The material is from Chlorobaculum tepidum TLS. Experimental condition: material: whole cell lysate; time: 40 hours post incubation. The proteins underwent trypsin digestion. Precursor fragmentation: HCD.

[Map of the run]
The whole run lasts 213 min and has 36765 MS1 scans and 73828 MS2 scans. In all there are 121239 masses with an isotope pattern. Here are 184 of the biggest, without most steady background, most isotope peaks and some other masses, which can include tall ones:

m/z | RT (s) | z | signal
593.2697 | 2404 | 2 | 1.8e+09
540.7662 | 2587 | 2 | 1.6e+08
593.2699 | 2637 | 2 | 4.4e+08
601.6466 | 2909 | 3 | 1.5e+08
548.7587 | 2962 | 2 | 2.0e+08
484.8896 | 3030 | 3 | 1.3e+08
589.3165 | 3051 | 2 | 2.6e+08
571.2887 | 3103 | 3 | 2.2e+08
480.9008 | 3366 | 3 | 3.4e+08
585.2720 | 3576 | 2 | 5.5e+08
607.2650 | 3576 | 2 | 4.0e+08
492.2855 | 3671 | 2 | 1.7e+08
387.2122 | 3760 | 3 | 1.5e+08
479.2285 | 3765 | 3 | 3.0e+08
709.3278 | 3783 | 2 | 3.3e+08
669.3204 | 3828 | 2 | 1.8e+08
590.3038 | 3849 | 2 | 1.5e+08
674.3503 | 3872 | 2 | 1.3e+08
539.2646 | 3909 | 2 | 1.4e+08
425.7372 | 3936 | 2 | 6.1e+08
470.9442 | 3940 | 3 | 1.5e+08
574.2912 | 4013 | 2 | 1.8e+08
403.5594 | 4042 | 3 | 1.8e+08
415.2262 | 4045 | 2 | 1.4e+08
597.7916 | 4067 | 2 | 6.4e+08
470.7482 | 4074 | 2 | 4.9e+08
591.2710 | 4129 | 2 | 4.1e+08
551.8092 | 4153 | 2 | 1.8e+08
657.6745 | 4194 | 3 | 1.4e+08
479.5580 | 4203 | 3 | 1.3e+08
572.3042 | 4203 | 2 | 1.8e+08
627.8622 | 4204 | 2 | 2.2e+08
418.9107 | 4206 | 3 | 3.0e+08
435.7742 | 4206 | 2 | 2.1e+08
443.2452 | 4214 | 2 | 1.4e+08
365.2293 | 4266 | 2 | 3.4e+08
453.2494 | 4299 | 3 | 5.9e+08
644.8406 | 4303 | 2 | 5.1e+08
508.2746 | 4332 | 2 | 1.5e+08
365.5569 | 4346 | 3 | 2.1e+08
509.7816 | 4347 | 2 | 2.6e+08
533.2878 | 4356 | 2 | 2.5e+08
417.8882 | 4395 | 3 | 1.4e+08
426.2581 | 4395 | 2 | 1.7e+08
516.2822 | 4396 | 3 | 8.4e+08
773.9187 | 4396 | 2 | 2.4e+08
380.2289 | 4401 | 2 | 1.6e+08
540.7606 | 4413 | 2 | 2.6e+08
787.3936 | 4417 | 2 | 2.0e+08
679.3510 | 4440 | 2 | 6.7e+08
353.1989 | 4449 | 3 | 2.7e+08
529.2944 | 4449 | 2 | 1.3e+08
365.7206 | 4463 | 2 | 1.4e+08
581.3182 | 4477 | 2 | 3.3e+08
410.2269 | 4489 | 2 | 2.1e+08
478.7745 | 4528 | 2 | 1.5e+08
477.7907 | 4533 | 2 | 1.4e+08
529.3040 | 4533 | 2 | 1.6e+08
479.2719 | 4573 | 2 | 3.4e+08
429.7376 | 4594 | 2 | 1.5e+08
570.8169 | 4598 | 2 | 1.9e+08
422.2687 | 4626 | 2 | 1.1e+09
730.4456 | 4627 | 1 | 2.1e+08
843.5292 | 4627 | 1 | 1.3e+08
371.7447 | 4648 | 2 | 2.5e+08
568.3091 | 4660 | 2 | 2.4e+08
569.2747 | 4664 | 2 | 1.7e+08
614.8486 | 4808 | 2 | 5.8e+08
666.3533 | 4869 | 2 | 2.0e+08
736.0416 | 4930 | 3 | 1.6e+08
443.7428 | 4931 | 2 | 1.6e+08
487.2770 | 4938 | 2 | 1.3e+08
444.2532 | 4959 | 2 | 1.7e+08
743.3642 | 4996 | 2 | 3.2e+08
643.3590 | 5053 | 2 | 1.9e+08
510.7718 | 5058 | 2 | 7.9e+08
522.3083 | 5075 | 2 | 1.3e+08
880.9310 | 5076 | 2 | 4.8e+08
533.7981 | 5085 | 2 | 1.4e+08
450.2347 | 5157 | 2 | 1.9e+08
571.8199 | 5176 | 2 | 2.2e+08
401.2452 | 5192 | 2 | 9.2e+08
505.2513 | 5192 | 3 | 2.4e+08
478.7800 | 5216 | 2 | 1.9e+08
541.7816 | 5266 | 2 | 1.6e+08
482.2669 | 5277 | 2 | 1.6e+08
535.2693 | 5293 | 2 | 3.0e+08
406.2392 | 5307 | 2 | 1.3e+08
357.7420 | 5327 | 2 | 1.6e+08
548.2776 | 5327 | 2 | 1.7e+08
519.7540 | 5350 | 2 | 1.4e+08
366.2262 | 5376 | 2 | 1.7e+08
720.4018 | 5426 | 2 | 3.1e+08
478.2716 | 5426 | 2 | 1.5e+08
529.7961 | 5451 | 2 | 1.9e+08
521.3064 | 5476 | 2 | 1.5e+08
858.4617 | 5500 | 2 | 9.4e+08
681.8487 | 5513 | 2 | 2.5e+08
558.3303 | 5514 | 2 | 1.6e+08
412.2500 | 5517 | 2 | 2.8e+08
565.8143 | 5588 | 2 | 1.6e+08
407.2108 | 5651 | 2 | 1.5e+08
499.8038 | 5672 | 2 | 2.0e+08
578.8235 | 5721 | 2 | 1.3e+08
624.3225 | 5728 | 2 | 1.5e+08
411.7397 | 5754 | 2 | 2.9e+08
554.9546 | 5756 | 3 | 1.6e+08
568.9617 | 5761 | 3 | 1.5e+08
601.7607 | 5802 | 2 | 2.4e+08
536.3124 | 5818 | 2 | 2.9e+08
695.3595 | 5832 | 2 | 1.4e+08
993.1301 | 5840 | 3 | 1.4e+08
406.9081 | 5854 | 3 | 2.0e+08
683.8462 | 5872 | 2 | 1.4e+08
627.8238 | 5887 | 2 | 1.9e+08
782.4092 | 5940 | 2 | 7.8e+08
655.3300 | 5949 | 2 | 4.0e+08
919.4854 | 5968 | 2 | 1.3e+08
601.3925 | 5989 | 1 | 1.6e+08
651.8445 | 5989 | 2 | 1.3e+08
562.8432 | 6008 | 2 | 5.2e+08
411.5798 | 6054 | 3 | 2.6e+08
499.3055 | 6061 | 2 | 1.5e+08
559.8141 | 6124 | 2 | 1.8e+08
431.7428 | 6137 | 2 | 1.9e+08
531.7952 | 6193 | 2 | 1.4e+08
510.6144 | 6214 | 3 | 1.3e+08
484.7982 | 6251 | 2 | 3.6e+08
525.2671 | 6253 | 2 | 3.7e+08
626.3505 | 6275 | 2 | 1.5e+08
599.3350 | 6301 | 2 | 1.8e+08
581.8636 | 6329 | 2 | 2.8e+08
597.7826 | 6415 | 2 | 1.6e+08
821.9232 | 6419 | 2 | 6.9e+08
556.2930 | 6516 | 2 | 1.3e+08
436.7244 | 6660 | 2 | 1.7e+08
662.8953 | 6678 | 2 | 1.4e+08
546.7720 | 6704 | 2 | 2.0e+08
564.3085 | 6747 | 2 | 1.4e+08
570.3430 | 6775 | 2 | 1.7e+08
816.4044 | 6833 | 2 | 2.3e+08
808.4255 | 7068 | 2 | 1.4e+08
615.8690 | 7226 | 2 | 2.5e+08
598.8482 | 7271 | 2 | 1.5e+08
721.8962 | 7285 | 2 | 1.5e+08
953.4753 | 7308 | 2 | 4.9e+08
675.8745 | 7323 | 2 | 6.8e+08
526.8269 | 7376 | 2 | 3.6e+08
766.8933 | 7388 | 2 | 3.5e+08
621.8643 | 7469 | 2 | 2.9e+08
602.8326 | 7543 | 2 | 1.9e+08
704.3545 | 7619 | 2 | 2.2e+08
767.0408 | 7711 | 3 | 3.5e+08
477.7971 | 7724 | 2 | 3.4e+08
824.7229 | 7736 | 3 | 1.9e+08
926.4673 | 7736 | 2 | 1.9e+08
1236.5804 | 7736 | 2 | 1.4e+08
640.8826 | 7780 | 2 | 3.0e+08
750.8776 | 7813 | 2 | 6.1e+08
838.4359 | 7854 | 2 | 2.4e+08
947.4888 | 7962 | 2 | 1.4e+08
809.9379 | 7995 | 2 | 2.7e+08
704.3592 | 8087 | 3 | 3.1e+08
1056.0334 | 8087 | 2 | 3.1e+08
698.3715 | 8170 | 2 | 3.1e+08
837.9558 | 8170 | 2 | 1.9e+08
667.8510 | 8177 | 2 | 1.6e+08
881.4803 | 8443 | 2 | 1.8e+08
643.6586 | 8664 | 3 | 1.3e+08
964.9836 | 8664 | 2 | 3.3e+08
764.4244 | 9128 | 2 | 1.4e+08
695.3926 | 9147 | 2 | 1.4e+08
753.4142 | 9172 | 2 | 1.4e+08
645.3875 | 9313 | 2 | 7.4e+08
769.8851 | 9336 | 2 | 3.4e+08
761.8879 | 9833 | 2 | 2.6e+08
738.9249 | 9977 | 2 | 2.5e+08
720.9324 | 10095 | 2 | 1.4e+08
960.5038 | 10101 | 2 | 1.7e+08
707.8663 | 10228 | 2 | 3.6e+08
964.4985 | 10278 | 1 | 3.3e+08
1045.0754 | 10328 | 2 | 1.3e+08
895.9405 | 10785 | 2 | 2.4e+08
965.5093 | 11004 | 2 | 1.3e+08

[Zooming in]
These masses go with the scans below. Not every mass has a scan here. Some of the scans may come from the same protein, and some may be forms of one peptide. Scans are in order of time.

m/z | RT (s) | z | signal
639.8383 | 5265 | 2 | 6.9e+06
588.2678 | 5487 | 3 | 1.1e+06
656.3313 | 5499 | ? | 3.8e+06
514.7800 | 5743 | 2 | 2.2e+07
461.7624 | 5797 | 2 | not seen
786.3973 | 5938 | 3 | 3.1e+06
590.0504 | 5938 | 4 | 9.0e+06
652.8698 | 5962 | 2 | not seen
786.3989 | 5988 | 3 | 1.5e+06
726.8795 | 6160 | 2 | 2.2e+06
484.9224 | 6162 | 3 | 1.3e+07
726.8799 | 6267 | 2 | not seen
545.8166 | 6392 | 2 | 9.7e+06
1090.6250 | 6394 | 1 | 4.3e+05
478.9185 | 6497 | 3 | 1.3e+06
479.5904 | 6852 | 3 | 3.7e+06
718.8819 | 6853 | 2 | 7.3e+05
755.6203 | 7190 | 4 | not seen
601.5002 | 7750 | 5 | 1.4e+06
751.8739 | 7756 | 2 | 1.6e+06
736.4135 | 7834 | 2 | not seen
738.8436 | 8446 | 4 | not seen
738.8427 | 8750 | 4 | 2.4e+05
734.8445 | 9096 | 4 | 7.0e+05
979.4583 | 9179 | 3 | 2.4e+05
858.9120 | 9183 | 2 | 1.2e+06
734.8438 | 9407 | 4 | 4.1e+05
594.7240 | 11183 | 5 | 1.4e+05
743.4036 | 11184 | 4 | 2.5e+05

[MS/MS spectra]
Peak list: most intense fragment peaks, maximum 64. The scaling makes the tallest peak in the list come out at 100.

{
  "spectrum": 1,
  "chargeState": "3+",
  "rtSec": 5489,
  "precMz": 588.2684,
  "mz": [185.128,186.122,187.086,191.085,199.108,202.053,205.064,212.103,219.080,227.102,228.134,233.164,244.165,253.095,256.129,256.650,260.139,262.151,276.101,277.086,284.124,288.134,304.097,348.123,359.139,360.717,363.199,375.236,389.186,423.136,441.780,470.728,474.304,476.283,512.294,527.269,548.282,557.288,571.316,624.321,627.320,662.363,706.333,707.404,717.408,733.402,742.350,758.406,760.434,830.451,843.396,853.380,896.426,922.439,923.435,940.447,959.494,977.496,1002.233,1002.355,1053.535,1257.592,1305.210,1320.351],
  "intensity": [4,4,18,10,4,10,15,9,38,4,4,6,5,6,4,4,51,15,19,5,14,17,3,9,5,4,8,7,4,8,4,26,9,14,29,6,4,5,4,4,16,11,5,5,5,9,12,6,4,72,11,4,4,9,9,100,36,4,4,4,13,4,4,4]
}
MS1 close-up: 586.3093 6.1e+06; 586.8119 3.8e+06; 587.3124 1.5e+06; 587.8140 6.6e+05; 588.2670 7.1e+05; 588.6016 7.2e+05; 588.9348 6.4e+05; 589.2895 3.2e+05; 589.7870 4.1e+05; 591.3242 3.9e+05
Peptide call: TWM[Oxidation]AGM[Oxidation]LPTDDHLSR
Chance of being right: 99%
Fragment assignments:
mz,ion
262.151,y2
375.236,y3
512.294,y4
256.650,y4^2
627.320,y5
742.350,y6
843.396,y7
940.447,y8
470.728,y8^2
1053.535,y9
527.269,y9^2
1257.592,y11
288.134,b2
922.439,y8-18
260.139,a2
191.085,int. M[Oxidation]A-28
199.108,int. PT
205.064,int. GM[Oxidation]
219.080,int. M[Oxidation]A
253.095,int. DH
276.101,int. M[Oxidation]AG
389.186,int. AGM[Oxidation]L
423.136,int. M[Oxidation]AGM[Oxidation]
923.435,y8-18 M+1

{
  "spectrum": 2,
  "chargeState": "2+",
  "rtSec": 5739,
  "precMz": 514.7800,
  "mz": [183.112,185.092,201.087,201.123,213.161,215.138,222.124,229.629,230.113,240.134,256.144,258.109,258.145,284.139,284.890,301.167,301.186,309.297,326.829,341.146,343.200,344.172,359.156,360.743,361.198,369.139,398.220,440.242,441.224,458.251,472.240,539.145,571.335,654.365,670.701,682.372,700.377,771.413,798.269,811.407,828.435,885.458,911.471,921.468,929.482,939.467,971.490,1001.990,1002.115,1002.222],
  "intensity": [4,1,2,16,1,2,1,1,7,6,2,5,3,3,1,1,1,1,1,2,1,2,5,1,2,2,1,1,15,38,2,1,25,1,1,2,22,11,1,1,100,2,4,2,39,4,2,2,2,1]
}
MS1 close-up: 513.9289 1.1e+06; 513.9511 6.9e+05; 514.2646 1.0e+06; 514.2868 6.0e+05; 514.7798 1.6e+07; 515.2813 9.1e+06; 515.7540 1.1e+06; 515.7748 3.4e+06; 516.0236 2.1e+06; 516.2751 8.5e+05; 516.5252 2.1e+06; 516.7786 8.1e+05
Peptide call: VTGAEIPWR
Chance of being right: 99%
Fragment assignments:
mz,ion
361.198,y2
458.251,y3
571.335,y4
700.377,y5
771.413,y6
828.435,y7
929.482,y8
201.123,b2
258.145,b3
344.172,y2-17
440.242,y3-18
441.224,y3-17
682.372,y5-18
811.407,y7-17
911.471,y8-18
183.112,b2-18
240.134,b3-18
201.087,int. AE
230.113,int. TGA
256.144,int. PW-28
258.109,int. GAE
284.139,int. PW
359.156,int. TGAE

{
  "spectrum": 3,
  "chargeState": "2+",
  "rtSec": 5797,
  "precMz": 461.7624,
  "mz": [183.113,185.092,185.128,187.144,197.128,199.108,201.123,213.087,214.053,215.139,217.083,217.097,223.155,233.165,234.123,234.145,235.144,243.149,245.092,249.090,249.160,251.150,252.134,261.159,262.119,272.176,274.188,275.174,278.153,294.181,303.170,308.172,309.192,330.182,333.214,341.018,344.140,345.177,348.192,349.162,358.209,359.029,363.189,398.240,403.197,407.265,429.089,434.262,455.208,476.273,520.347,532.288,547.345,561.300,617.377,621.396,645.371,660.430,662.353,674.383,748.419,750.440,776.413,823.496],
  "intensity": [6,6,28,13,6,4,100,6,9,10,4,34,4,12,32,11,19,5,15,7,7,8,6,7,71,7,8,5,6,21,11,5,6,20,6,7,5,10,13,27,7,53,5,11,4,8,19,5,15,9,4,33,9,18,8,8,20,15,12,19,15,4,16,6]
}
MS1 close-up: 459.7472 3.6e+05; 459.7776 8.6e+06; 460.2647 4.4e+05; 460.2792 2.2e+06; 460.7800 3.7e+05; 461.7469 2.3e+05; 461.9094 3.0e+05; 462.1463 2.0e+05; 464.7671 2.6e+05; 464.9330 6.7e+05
Peptide call: FLRDIMK
Chance of being right: 90%
Fragment assignments:
mz,ion
278.153,y2
261.159,b2
532.288,b4
645.371,b5
776.413,b6
243.149,b2-18
233.165,a2
617.377,a5
748.419,a6

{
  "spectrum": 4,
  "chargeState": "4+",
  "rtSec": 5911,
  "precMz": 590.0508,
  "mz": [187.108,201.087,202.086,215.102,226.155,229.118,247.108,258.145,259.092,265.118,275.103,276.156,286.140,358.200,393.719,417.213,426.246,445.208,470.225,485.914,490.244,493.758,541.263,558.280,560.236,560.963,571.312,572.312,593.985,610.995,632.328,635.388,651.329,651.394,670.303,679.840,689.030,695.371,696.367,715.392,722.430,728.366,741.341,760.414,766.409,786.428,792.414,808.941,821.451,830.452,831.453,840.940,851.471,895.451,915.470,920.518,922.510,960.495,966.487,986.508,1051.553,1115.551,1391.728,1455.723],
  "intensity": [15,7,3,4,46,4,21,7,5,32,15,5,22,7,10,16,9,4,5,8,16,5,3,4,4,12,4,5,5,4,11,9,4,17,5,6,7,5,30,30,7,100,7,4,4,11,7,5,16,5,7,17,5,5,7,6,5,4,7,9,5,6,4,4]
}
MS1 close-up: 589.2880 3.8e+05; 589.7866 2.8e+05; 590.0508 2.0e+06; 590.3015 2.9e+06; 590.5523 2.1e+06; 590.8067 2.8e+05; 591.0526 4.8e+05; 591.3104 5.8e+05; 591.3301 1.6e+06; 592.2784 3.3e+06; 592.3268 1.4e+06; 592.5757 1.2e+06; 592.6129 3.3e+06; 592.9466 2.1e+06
Peptide call: EYGIDVPKPGSVEAEAPKPM[Oxidation]AR
Chance of being right: 99%
Fragment assignments:
mz,ion
490.244,y4
715.392,y6
358.200,y6^2
786.428,y7
393.719,y7^2
915.470,y8
986.508,y9
493.758,y9^2
1115.551,y10
558.280,y10^2
651.329,y12^2
679.840,y13^2
1455.723,y14
728.366,y14^2
485.914,y14^3
792.414,y15^2
840.940,y16^2
560.963,y16^3
593.985,y17^3
632.328,y18^3
689.030,y20^3
426.246,y4-64
651.394,y6-64
722.430,y7-64
851.471,y8-64
922.510,y9-64
1051.553,y10-64
1391.728,y14-64
696.367,y14-64^2
760.414,y15-64^2
808.941,y16-64^2
275.103,b2-18
445.208,b4-18
560.236,b5-18
265.118,a2
187.108,int. SV
201.087,int. EA
215.102,int. DV
226.155,int. PK
229.118,int. ID
286.140,int. GID
470.225,int. PGSVE
541.263,int. PGSVEA

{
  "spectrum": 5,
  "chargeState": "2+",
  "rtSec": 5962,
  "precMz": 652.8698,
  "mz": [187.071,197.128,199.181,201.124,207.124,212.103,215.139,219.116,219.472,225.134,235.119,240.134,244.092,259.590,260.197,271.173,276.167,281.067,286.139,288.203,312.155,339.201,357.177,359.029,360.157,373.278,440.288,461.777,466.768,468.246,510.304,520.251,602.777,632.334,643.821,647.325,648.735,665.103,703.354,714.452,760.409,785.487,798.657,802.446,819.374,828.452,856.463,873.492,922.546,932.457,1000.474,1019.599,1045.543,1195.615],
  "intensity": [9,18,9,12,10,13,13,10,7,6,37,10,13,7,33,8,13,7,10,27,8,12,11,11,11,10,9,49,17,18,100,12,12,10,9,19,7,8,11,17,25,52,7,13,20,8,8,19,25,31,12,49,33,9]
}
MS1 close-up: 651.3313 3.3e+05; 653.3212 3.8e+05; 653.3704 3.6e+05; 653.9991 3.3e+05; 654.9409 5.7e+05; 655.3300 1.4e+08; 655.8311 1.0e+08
Peptide call: GDIPHANGGLLLK
Chance of being right: 99%
Fragment assignments:
mz,ion
260.197,y2
373.278,y3
714.452,y7
785.487,y8
922.546,y9
461.777,y9^2
1019.599,y10
510.304,y10^2
286.139,b3
520.251,b5
819.374,b9
932.457,b10
1045.543,b11
207.124,int. PH-28
235.119,int. PH

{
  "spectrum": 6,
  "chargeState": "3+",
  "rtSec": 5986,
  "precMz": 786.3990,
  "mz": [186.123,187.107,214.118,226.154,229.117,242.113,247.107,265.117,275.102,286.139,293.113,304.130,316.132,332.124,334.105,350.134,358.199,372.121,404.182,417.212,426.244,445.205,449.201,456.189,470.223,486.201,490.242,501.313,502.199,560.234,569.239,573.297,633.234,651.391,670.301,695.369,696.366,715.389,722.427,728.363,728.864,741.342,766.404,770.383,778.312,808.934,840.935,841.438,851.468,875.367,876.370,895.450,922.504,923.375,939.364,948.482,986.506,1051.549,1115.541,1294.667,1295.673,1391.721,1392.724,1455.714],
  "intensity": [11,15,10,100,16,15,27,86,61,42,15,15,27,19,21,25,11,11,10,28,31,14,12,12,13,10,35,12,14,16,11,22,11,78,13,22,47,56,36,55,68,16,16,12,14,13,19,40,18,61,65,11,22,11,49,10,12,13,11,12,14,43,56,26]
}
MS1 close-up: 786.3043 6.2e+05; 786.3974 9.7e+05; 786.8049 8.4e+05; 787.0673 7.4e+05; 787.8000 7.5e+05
The same neutral mass as scan 4, at another charge. Shared peaks include that scan's y4, y6, y6^2, y9, y10, y14, y14^2 and y16^2.
Peptide call: EYGIDVPKPGSVEAEAPKPM[Oxidation]AR
Chance of being right: 90%
Fragment assignments:
mz,ion
490.242,y4
715.389,y6
358.199,y6^2
986.506,y9
1115.541,y10
1455.714,y14
728.363,y14^2
840.935,y16^2
293.113,b2
350.134,b3
426.244,y4-64
651.391,y6-64
722.427,y7-64
851.468,y8-64
922.504,y9-64
1051.549,y10-64
1294.667,y13-64
1391.721,y14-64
696.366,y14-64^2
808.934,y16-64^2
275.102,b2-18
332.124,b3-18
445.205,b4-18
560.234,b5-18
265.117,a2
242.113,int. PGS
286.139,int. GID
316.132,int. PM[Oxidation]A
449.201,int. YGID
470.223,int. PGSVE
728.864,y14^2 M+1
1295.673,y13-64 M+1
1392.724,y14-64 M+1

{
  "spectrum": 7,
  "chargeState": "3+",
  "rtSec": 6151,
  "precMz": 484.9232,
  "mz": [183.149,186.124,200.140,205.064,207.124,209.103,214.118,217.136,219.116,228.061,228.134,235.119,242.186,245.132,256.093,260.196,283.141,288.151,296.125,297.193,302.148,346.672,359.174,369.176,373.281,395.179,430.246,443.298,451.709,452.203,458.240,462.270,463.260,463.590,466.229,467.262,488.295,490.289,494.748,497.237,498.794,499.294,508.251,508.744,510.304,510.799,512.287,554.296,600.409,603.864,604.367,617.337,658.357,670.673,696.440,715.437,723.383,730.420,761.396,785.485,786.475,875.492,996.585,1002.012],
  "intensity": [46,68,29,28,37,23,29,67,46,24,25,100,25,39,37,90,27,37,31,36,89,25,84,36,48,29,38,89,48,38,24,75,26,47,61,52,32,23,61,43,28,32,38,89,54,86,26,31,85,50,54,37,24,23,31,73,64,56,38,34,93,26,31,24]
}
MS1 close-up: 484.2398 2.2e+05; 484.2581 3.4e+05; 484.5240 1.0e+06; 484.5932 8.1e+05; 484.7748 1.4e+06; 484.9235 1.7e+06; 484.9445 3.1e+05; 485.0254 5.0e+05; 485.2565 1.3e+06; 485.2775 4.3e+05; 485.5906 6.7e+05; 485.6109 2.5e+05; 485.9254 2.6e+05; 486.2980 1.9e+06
Peptide call: M[Oxidation]GDIPHAN[Deamidated]GGLLLK
Chance of being right: 99%
Fragment assignments:
mz,ion
260.196,y2
373.281,y3
600.409,y6
715.437,y7
786.475,y8
462.270,y9^2
510.799,y10^2
205.064,b2
242.186,y2-18
256.093,b3-64
369.176,b4-64
466.229,b5-64
463.590,precursor-64^3

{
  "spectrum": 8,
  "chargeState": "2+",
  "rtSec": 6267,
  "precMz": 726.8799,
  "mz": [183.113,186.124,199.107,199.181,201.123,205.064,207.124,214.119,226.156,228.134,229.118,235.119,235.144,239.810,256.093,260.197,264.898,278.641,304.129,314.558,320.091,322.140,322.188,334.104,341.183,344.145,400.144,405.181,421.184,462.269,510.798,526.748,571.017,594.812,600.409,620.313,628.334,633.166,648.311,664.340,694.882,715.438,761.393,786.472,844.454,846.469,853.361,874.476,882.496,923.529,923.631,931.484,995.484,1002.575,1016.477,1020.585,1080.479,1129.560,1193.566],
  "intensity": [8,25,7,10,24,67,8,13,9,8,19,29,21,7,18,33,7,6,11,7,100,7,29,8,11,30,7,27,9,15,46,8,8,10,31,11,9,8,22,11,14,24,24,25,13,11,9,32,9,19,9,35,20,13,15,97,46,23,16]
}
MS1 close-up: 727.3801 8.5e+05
The same neutral mass as scan 7, in a different charge state, but 2 min later. Recurring here: scan 7's b2, y2, y6, y7, y8, y9^2 and y10^2.
Peptide call: M[Oxidation]GDIPHAN[Deamidated]GGLLLK
Chance of being right: 99%
Fragment assignments:
mz,ion
260.197,y2
600.409,y6
715.438,y7
786.472,y8
923.529,y9
462.269,y9^2
1020.585,y10
510.798,y10^2
205.064,b2
320.091,b3
1080.479,b11
1193.566,b12
256.093,b3-64
1016.477,b11-64
1129.560,b12-64
694.882,precursor-64^2
201.123,int. DI-28
207.124,int. PH-28
228.134,int. GGL
229.118,int. DI
235.119,int. PH
421.184,int. PHAN[Deamidated]

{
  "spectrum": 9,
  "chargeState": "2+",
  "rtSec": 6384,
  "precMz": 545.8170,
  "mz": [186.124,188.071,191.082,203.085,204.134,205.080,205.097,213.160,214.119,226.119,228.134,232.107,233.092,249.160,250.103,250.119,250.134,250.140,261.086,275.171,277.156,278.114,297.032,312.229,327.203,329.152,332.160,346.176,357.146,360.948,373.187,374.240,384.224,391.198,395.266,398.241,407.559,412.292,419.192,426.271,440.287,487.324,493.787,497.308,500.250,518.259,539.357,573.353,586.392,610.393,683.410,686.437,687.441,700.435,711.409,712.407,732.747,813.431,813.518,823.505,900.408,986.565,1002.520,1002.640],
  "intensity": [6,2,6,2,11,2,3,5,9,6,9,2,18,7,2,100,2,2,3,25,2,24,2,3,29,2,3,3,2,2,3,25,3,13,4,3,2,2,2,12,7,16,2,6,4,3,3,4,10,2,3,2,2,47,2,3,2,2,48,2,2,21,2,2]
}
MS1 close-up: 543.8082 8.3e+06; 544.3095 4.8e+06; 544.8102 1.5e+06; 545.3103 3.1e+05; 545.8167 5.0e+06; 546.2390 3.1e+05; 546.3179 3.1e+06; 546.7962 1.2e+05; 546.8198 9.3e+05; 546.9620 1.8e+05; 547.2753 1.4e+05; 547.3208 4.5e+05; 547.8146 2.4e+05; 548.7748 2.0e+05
Peptide call: NYINVIVAGK
Chance of being right: 99%
Fragment assignments:
mz,ion
204.134,y2
275.171,y3
374.240,y4
487.324,y5
586.392,y6
700.435,y7
813.518,y8
278.114,b2
391.198,b3
186.124,y2-18
683.410,y7-17
261.086,b2-17
373.187,b3-18
250.119,a2
213.160,int. VI
214.119,int. NV
228.134,int. IN
249.160,int. YI-28
277.156,int. YI
312.229,int. VIV
327.203,int. INV
426.271,int. NVIV
440.287,int. INVI

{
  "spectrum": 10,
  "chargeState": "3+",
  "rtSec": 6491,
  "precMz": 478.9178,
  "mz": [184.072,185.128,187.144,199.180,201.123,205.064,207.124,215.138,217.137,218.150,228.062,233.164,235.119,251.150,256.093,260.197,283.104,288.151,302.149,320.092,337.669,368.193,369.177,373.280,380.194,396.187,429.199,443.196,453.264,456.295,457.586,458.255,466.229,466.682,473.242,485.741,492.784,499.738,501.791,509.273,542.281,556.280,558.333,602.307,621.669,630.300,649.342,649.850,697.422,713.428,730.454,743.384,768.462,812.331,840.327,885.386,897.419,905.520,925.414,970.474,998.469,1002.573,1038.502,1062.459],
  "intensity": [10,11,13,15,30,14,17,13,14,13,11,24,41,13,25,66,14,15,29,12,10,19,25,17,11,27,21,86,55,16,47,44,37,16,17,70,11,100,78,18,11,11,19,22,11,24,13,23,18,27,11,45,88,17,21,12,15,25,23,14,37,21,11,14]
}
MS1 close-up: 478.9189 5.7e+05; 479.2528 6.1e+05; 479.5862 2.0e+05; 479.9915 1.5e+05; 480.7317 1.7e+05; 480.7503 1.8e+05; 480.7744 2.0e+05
Relative to scan 8, the neutral mass is about 18.01 Da lighter. Recurring here: scan 8's b2, b3 and y2. Moved by the same mass, divided by the ion's charge: scan 8's b11 to 1062.459, y7 to 697.422, y8 to 768.462, y9 to 905.520, y9^2 to 453.264.
Peptide call: M[Oxidation]GDIPHAN[Ammonia-loss]GGLLLK
Chance of being right: 70%
Fragment assignments:
mz,ion
260.197,y2
373.280,y3
187.144,y3^2
697.422,y7
768.462,y8
905.520,y9
453.264,y9^2
1002.573,y10
501.791,y10^2
558.333,y11^2
205.064,b2
320.092,b3
1062.459,b11
256.093,b3-64
369.177,b4-64
466.229,b5-64
885.386,b10-64
466.682,b10-17^2
998.469,b11-64
457.586,precursor-64^3
473.242,precursor-17^3
283.104,int. AN[Ammonia-loss]GG

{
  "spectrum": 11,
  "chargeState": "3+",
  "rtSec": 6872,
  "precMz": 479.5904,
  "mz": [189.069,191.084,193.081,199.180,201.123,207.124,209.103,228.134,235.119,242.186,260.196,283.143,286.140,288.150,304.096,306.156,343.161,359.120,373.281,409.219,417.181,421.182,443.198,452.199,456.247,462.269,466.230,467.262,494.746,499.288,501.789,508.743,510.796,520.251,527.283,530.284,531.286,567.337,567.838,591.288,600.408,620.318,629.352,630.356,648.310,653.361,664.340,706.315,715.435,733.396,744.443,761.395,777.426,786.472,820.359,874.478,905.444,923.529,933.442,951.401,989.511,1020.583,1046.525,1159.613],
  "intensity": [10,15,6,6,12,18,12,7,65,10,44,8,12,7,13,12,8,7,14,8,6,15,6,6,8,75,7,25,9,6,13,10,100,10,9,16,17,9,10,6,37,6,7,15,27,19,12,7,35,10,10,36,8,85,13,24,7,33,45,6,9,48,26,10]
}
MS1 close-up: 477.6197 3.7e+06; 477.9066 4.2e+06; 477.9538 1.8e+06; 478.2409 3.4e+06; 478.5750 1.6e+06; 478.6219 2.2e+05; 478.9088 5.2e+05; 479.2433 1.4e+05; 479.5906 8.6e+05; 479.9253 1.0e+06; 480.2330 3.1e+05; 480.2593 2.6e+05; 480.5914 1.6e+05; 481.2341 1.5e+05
Against scan 8, the neutral mass is about 16.00 Da lighter. Recurring here: scan 8's y2, y6, y7, y8, y9, y9^2, y10 and y10^2. Moved by the same mass: scan 8's b2 to 189.069, b3 to 304.096.
Peptide call: MGDIPHAN[Deamidated]GGLLLK
Chance of being right: 99%
Fragment assignments:
mz,ion
260.196,y2
373.281,y3
600.408,y6
715.435,y7
786.472,y8
923.529,y9
462.269,y9^2
1020.583,y10
510.796,y10^2
567.337,y11^2
653.361,y13^2
189.069,b2
304.096,b3
417.181,b4
951.401,b10
242.186,y2-18
207.124,int. PH-28
209.103,int. HA
228.134,int. GGL
235.119,int. PH
286.140,int. GDI
306.156,int. PHA
343.161,int. N[Deamidated]GGL
421.182,int. PHAN[Deamidated]
567.838,y11^2 M+1

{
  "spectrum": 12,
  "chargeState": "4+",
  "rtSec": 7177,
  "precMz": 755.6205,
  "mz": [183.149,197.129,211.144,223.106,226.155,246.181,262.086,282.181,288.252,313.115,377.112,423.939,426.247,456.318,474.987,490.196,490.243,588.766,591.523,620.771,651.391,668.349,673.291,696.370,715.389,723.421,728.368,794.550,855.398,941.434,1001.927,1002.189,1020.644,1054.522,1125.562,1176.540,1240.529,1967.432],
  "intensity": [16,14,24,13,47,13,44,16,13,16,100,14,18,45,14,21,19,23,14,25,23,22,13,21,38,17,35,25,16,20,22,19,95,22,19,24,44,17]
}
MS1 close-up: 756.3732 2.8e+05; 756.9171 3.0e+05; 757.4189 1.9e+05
Against scan 6, this peptide measures about 662.28 Da heavier. The peaks in common include scan 6's y4, y6 and y14^2.
Peptide call: M[Oxidation]PDFREYGIDVPKPGSVEAEAPKPM[Oxidation]AR
Chance of being right: 60%
Fragment assignments:
mz,ion
490.243,y4
715.389,y6
728.368,y14^2
1240.529,b10
620.771,b10^2
426.247,y4-64
651.391,y6-64
696.370,y14-64^2

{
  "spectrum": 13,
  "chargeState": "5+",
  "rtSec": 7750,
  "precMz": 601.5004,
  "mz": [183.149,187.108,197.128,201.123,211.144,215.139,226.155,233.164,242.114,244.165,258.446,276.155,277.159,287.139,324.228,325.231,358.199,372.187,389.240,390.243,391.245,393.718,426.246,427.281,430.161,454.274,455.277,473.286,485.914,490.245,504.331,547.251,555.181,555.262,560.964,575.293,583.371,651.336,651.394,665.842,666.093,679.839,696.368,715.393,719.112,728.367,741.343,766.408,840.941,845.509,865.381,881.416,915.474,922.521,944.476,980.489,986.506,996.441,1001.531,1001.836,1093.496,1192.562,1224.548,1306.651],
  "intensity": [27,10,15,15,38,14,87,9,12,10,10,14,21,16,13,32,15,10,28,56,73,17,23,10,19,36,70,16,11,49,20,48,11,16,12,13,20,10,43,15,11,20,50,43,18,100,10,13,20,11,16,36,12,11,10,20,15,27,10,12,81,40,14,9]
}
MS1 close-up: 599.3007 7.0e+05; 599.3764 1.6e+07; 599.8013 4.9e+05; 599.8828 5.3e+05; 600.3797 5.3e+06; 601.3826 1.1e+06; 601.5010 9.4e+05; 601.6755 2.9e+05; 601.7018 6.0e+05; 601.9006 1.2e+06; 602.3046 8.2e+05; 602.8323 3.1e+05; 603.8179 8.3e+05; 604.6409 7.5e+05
Against scan 6, the neutral mass is about 646.29 Da heavier. Shared peaks include that scan's y4, y6, y6^2, y9, y14^2 and y16^2.
Peptide call: MPDFREYGIDVPKPGSVEAEAPKPM[Oxidation]AR
Chance of being right: 90%
Fragment assignments:
mz,ion
490.245,y4
715.393,y6
358.199,y6^2
393.718,y7^2
915.474,y8
986.506,y9
651.336,y12^2
679.839,y13^2
728.367,y14^2
485.914,y14^3
840.941,y16^2
560.964,y16^3
575.293,y26^5
555.262,b9^2
1224.548,b10
426.246,y4-64
651.394,y6-64
696.368,y14-64^2
242.114,int. PGS

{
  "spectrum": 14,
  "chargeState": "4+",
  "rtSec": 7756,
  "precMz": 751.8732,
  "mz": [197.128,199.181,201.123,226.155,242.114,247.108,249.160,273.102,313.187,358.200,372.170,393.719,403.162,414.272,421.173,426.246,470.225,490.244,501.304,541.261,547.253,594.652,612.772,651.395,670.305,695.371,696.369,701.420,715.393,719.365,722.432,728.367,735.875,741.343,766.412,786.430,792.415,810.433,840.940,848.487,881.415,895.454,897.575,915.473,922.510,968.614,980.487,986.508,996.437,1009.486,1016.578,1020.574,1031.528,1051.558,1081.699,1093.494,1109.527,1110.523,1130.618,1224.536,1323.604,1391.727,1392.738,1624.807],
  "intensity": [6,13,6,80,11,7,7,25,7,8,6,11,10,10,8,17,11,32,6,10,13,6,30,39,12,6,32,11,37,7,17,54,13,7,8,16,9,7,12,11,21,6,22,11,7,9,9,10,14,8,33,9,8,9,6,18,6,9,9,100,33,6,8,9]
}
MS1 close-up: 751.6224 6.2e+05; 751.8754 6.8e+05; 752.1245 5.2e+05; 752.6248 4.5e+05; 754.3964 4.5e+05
Peptide call: MPDFREYGIDVPKPGSVEAEAPKPM[Oxidation]AR as its M+1 isotope
Chance of being right: 90%
Fragment assignments:
mz,ion
490.244,y4
715.393,y6
358.200,y6^2
786.430,y7
393.719,y7^2
915.473,y8
986.508,y9
728.367,y14^2
792.415,y15^2
840.940,y16^2
1224.536,b10
612.772,b10^2
1323.604,b11
1009.486,b18^2
426.246,y4-64
651.395,y6-64
722.432,y7-64
922.510,y9-64
1051.558,y10-64
1391.727,y14-64
696.369,y14-64^2
719.365,y14-18^2
242.114,int. PGS
470.225,int. PGSVE
541.261,int. PGSVEA
1392.738,y14-64 M+1

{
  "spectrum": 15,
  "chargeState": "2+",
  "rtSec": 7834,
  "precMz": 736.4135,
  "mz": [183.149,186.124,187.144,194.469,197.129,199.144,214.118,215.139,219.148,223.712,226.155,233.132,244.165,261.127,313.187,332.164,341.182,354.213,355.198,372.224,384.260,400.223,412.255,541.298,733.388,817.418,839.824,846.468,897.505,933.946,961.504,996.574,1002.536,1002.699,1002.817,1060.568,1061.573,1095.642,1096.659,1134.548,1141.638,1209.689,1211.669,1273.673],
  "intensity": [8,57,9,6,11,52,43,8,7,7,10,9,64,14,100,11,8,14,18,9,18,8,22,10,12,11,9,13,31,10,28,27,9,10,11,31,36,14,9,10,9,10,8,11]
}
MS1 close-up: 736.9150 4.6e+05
Peptide call: VVNVVDLM[Oxidation]TLQPK
Chance of being right: 99%
Fragment assignments:
mz,ion
244.165,y2
372.224,y3
733.388,y6
846.468,y7
961.504,y8
1060.568,y9
1273.673,y11
199.144,b2
313.187,b3
412.255,b4
226.155,y2-18
354.213,y3-18
355.198,y3-17
897.505,y8-64
996.574,y9-64
1095.642,y10-64
1141.638,y10-18
1209.689,y11-64
384.260,a4
186.124,int. VN-28
187.144,int. TL-28
197.129,int. TL-18
214.118,int. VN
215.139,int. TL
233.132,int. LM[Oxidation]-28
261.127,int. LM[Oxidation]
1061.573,y9 M+1

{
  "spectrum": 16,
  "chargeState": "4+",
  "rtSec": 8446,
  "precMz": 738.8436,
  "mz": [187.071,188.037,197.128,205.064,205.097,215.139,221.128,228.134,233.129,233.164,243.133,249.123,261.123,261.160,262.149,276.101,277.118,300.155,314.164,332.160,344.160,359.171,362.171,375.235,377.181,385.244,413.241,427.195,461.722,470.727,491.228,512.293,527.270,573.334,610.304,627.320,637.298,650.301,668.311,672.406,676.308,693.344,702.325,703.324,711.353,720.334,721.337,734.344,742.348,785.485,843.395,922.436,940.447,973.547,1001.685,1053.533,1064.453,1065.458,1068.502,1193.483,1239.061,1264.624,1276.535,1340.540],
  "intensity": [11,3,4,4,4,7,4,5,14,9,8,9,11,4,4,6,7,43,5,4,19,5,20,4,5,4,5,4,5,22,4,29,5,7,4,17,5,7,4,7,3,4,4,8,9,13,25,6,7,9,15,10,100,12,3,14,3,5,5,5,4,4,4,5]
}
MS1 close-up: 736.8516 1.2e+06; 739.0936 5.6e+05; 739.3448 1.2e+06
Compared with scan 1, this peptide measures about 1189.56 Da heavier. Shared peaks include that scan's y4, y5, y6, y7, y8, y8^2, y9 and y9^2.
Peptide call: LGELFEETDRTWM[Oxidation]AGM[Oxidation]LPTDDHLSR
Chance of being right: 90%
Fragment assignments:
mz,ion
262.149,y2
375.235,y3
512.293,y4
627.320,y5
314.164,y5^2
742.348,y6
843.395,y7
940.447,y8
470.727,y8^2
1053.533,y9
527.270,y9^2
300.155,b3
413.241,b4
922.436,y8-18
461.722,y8-18^2
1264.624,y12-64
385.244,a4
734.344,precursor-18^4
187.071,int. GE
205.064,int. GM[Oxidation]
215.139,int. EL-28
233.164,int. LF-28
243.133,int. EL
249.123,int. FE-28
261.160,int. LF
276.101,int. M[Oxidation]AG
277.118,int. FE

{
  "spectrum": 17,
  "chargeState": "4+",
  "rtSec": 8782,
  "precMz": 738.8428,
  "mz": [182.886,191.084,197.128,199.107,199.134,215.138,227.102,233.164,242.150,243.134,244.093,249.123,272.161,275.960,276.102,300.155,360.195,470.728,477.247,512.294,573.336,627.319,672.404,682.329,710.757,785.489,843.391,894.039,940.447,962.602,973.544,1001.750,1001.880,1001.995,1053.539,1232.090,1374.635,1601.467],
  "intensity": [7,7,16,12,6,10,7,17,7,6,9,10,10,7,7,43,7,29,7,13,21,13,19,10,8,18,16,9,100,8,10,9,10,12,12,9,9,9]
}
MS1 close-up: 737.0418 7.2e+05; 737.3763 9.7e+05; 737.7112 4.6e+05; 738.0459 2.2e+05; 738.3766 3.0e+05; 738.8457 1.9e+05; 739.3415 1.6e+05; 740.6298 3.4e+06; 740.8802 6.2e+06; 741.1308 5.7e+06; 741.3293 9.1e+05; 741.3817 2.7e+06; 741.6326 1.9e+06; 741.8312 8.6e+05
The same precursor as scan 16, but 6 min later. Shared peaks include that scan's b3, y4, y5, y7, y8, y8^2 and y9.
Peptide call: LGELFEETDRTWM[Oxidation]AGM[Oxidation]LPTDDHLSR
Chance of being right: 90%
Fragment assignments:
mz,ion
512.294,y4
627.319,y5
843.391,y7
940.447,y8
470.728,y8^2
1053.539,y9
300.155,b3
272.161,a3
199.107,int. PT
215.138,int. EL-28
243.134,int. EL
276.102,int. M[Oxidation]AG

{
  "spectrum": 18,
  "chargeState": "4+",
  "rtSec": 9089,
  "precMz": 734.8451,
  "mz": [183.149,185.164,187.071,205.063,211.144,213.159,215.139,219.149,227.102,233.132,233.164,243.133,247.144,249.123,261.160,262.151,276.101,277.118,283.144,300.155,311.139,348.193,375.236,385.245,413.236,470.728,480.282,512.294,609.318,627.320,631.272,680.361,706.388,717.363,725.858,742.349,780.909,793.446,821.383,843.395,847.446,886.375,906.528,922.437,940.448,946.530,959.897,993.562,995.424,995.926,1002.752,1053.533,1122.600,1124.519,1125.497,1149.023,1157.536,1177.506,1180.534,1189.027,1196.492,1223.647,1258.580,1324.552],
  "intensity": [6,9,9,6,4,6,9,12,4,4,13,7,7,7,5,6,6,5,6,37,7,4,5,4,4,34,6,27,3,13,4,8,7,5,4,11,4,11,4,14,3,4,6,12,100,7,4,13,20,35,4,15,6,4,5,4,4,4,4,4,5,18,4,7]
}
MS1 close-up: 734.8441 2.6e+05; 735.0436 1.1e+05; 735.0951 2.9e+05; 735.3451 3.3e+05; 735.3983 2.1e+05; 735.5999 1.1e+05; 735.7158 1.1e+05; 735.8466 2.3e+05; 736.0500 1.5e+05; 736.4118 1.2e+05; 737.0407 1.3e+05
Compared with scan 17, the neutral mass is about 15.99 Da lighter. The peaks in common include that scan's b3, y4, y5, y7, y8, y8^2 and y9.
Peptide call: LGELFEETDRTWM[Oxidation]AGMLPTDDHLSR
Chance of being right: 75%
Other possibilities: LGELFEETDRTWMAGM[Oxidation]LPTDDHLSR - 20%
Positional isomers that this scan does not fully resolve.
Fragment assignments (first sequence):
mz,ion
262.151,y2
375.236,y3
512.294,y4
627.320,y5
742.349,y6
843.395,y7
940.448,y8
470.728,y8^2
1053.533,y9
1124.519,y19^2
1189.027,y20^2
300.155,b3
413.236,b4
922.437,y8-18
385.245,a4
183.149,int. LP-28
187.071,int. GE
211.144,int. LP
215.139,int. EL-28
233.164,int. LF-28
243.133,int. EL
249.123,int. FE-28
261.160,int. LF
276.101,int. M[Oxidation]AG
277.118,int. FE
Probable second peptide in the scan: VFTESLLAEYGIK (2+), giving b2 247.144, b3 348.193, y4 480.282, y6 680.361, y7 793.446, y8 906.528, y9 993.562, y10 1122.600, y11 1223.647

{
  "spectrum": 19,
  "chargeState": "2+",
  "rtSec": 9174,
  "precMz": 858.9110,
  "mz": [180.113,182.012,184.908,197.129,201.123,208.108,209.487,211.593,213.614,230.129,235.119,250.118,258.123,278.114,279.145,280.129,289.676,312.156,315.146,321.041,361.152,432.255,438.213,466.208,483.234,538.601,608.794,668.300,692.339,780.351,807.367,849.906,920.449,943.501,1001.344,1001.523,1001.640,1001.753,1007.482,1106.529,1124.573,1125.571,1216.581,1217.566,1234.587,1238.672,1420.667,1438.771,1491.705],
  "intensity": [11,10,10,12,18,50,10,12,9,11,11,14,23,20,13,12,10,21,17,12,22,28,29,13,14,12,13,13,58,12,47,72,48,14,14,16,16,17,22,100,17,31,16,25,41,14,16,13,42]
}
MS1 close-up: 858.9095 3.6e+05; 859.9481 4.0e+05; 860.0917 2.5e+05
Peptide call: QPAWQWLDMESAVR
Chance of being right: 99%
Fragment assignments:
mz,ion
432.255,y4
692.339,y6
807.367,y7
920.449,y8
1106.529,y9
1234.587,y10
1420.667,y11
1491.705,y12
483.234,b4
1216.581,y10-18
1217.566,y10-17
608.794,y10-18^2
208.108,b2-18
279.145,b3-18
280.129,b3-17
466.208,b4-17
780.351,b6-17
1007.482,b8-18
849.906,precursor-18^2
230.129,int. AW-28
258.123,int. AW
315.146,int. WQ

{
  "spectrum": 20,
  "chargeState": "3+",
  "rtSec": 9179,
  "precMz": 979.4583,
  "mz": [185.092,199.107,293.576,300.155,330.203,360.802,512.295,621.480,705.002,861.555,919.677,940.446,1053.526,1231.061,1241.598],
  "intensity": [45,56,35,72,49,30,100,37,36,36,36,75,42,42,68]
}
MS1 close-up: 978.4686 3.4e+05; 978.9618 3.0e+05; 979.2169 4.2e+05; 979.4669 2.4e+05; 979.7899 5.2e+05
Relative to scan 17, the neutral mass is about 15.99 Da lighter. Recurring here: scan 17's b3, y4, y8 and y9.
Peptide call: LGELFEETDRTWM[Oxidation]AGMLPTDDHLSR
Chance of being right: 55%
Fragment assignments:
mz,ion
512.295,y4
940.446,y8
1053.526,y9
1241.598,y11
300.155,b3
199.107,int. PT

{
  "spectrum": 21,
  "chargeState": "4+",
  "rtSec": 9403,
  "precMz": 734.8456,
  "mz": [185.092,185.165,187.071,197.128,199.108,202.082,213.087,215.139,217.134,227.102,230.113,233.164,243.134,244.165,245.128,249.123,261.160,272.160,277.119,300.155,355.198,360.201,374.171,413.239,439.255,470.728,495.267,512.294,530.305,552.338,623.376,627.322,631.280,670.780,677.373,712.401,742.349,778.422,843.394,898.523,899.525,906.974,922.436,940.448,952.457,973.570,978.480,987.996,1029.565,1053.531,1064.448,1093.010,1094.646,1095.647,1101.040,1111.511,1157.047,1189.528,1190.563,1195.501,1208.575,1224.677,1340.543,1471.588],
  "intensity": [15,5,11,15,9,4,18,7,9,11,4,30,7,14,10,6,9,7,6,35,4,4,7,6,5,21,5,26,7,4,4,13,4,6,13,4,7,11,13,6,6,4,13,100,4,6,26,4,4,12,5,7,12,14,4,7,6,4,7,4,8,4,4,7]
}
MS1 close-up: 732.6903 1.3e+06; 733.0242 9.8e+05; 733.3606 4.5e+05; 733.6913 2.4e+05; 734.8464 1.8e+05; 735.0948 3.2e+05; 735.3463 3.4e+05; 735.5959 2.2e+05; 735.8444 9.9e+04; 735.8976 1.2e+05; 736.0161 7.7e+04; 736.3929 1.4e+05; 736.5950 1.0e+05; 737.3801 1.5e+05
Against scan 17, this peptide measures about 15.99 Da lighter. Shared peaks include that scan's b3, y4, y5, y7, y8, y8^2 and y9.
Peptide call: LGELFEETDRTWM[Oxidation]AGMLPTDDHLSR
Chance of being right: 60%
Other possibilities: LGELFEETDRTWMAGM[Oxidation]LPTDDHLSR - 30%
Positional isomers that this scan does not fully resolve.
Fragment assignments (first sequence):
mz,ion
512.294,y4
627.322,y5
742.349,y6
843.394,y7
940.448,y8
470.728,y8^2
1053.531,y9
300.155,b3
413.239,b4
1190.563,b10
495.267,y4-17
922.436,y8-18
272.160,a3
187.071,int. GE
199.108,int. PT
215.139,int. EL-28
233.164,int. LF-28
243.134,int. EL
249.123,int. FE-28
261.160,int. LF
277.119,int. FE

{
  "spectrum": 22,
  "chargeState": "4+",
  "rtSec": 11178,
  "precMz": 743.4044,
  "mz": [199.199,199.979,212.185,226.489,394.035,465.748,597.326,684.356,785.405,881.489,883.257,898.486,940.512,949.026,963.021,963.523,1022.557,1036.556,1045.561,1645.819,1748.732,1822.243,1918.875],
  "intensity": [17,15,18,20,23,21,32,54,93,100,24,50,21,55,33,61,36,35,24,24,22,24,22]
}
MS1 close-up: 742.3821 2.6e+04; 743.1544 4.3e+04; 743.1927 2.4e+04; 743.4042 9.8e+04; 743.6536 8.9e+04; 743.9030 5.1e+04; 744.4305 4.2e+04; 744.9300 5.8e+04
Peptide call: VTGAEIPWRRPIASLNYFLTSHVWR as its M+1 isotope
Chance of being right: 90%
Fragment assignments:
mz,ion
597.326,y4
684.356,y5
785.405,y6
898.486,y7
1045.561,y8
881.489,b16^2
963.021,b17^2
1036.556,b18^2
963.523,b17^2 M+1

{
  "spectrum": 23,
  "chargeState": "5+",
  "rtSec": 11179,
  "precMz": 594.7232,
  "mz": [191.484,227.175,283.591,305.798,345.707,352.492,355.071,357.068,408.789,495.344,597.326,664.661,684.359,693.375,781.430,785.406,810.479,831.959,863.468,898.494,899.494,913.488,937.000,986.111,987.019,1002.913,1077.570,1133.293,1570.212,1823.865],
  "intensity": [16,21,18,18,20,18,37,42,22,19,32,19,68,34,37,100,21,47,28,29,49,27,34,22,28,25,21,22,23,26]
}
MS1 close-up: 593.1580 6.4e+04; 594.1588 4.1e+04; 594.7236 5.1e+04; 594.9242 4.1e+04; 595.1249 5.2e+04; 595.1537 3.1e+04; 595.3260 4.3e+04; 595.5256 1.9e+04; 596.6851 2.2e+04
Peptide call: VTGAEIPWRRPIASLNYFLTSHVWR
Chance of being right: 60%
Fragment assignments:
mz,ion
597.326,y4
684.359,y5
785.406,y6
898.494,y7

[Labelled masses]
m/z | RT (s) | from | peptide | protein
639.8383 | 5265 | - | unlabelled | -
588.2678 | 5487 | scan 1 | TWM[Oxidation]AGM[Oxidation]LPTDDHLSR | CT1524
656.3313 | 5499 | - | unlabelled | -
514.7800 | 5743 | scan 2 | VTGAEIPWR | CT1524
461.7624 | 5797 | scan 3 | FLRDIMK | CT1524
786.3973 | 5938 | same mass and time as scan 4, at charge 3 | EYGIDVPKPGSVEAEAPKPM[Oxidation]AR | CT1524
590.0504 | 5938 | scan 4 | EYGIDVPKPGSVEAEAPKPM[Oxidation]AR | CT1524
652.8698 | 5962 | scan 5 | GDIPHANGGLLLK | CT1524
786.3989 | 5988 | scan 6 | EYGIDVPKPGSVEAEAPKPM[Oxidation]AR | CT1524
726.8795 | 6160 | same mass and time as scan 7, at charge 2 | M[Oxidation]GDIPHAN[Deamidated]GGLLLK | CT1524
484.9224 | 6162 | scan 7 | M[Oxidation]GDIPHAN[Deamidated]GGLLLK | CT1524
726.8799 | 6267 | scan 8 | M[Oxidation]GDIPHAN[Deamidated]GGLLLK | CT1524
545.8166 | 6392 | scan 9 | NYINVIVAGK | CT1524
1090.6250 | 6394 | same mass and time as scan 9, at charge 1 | NYINVIVAGK | CT1524
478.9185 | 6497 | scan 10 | M[Oxidation]GDIPHAN[Ammonia-loss]GGLLLK (uncertain) | CT1524, if the peptide is right
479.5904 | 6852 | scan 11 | MGDIPHAN[Deamidated]GGLLLK | CT1524
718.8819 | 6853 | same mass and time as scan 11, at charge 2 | MGDIPHAN[Deamidated]GGLLLK | CT1524
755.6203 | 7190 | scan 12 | M[Oxidation]PDFREYGIDVPKPGSVEAEAPKPM[Oxidation]AR (uncertain) | CT1524, if the peptide is right
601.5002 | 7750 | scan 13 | MPDFREYGIDVPKPGSVEAEAPKPM[Oxidation]AR | CT1524
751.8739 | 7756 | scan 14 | MPDFREYGIDVPKPGSVEAEAPKPM[Oxidation]AR as its M+1 isotope | CT1524
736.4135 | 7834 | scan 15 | VVNVVDLM[Oxidation]TLQPK | CT1524
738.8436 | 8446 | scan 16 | LGELFEETDRTWM[Oxidation]AGM[Oxidation]LPTDDHLSR | CT1524
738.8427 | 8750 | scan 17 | LGELFEETDRTWM[Oxidation]AGM[Oxidation]LPTDDHLSR | CT1524
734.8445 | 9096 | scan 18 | LGELFEETDRTWM[Oxidation]AGMLPTDDHLSR (site uncertain) | CT1524
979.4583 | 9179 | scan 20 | LGELFEETDRTWM[Oxidation]AGMLPTDDHLSR (uncertain) | CT1524, if the peptide is right
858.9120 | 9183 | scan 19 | QPAWQWLDMESAVR | CT1524
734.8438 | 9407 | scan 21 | LGELFEETDRTWM[Oxidation]AGMLPTDDHLSR (site uncertain) | CT1524
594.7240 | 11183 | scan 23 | VTGAEIPWRRPIASLNYFLTSHVWR (uncertain) | CT1524, if the peptide is right
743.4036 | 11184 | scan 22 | VTGAEIPWRRPIASLNYFLTSHVWR as its M+1 isotope | CT1524

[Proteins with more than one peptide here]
- Scans 1, 2, 3, 4, 5, 6, 7, 8, 9, 11, 13, 14, 15, 16, 17, 18, 19, 21 and 22: 12 peptides of Probable phosphoketolase (CT1524, Q8KCA0). These scans cover residues 359-372, 376-409, 430-454, 506-530, 578-601 and 655-667 of its 791 residues. Scans 10, 12, 20 and 23 may belong here too.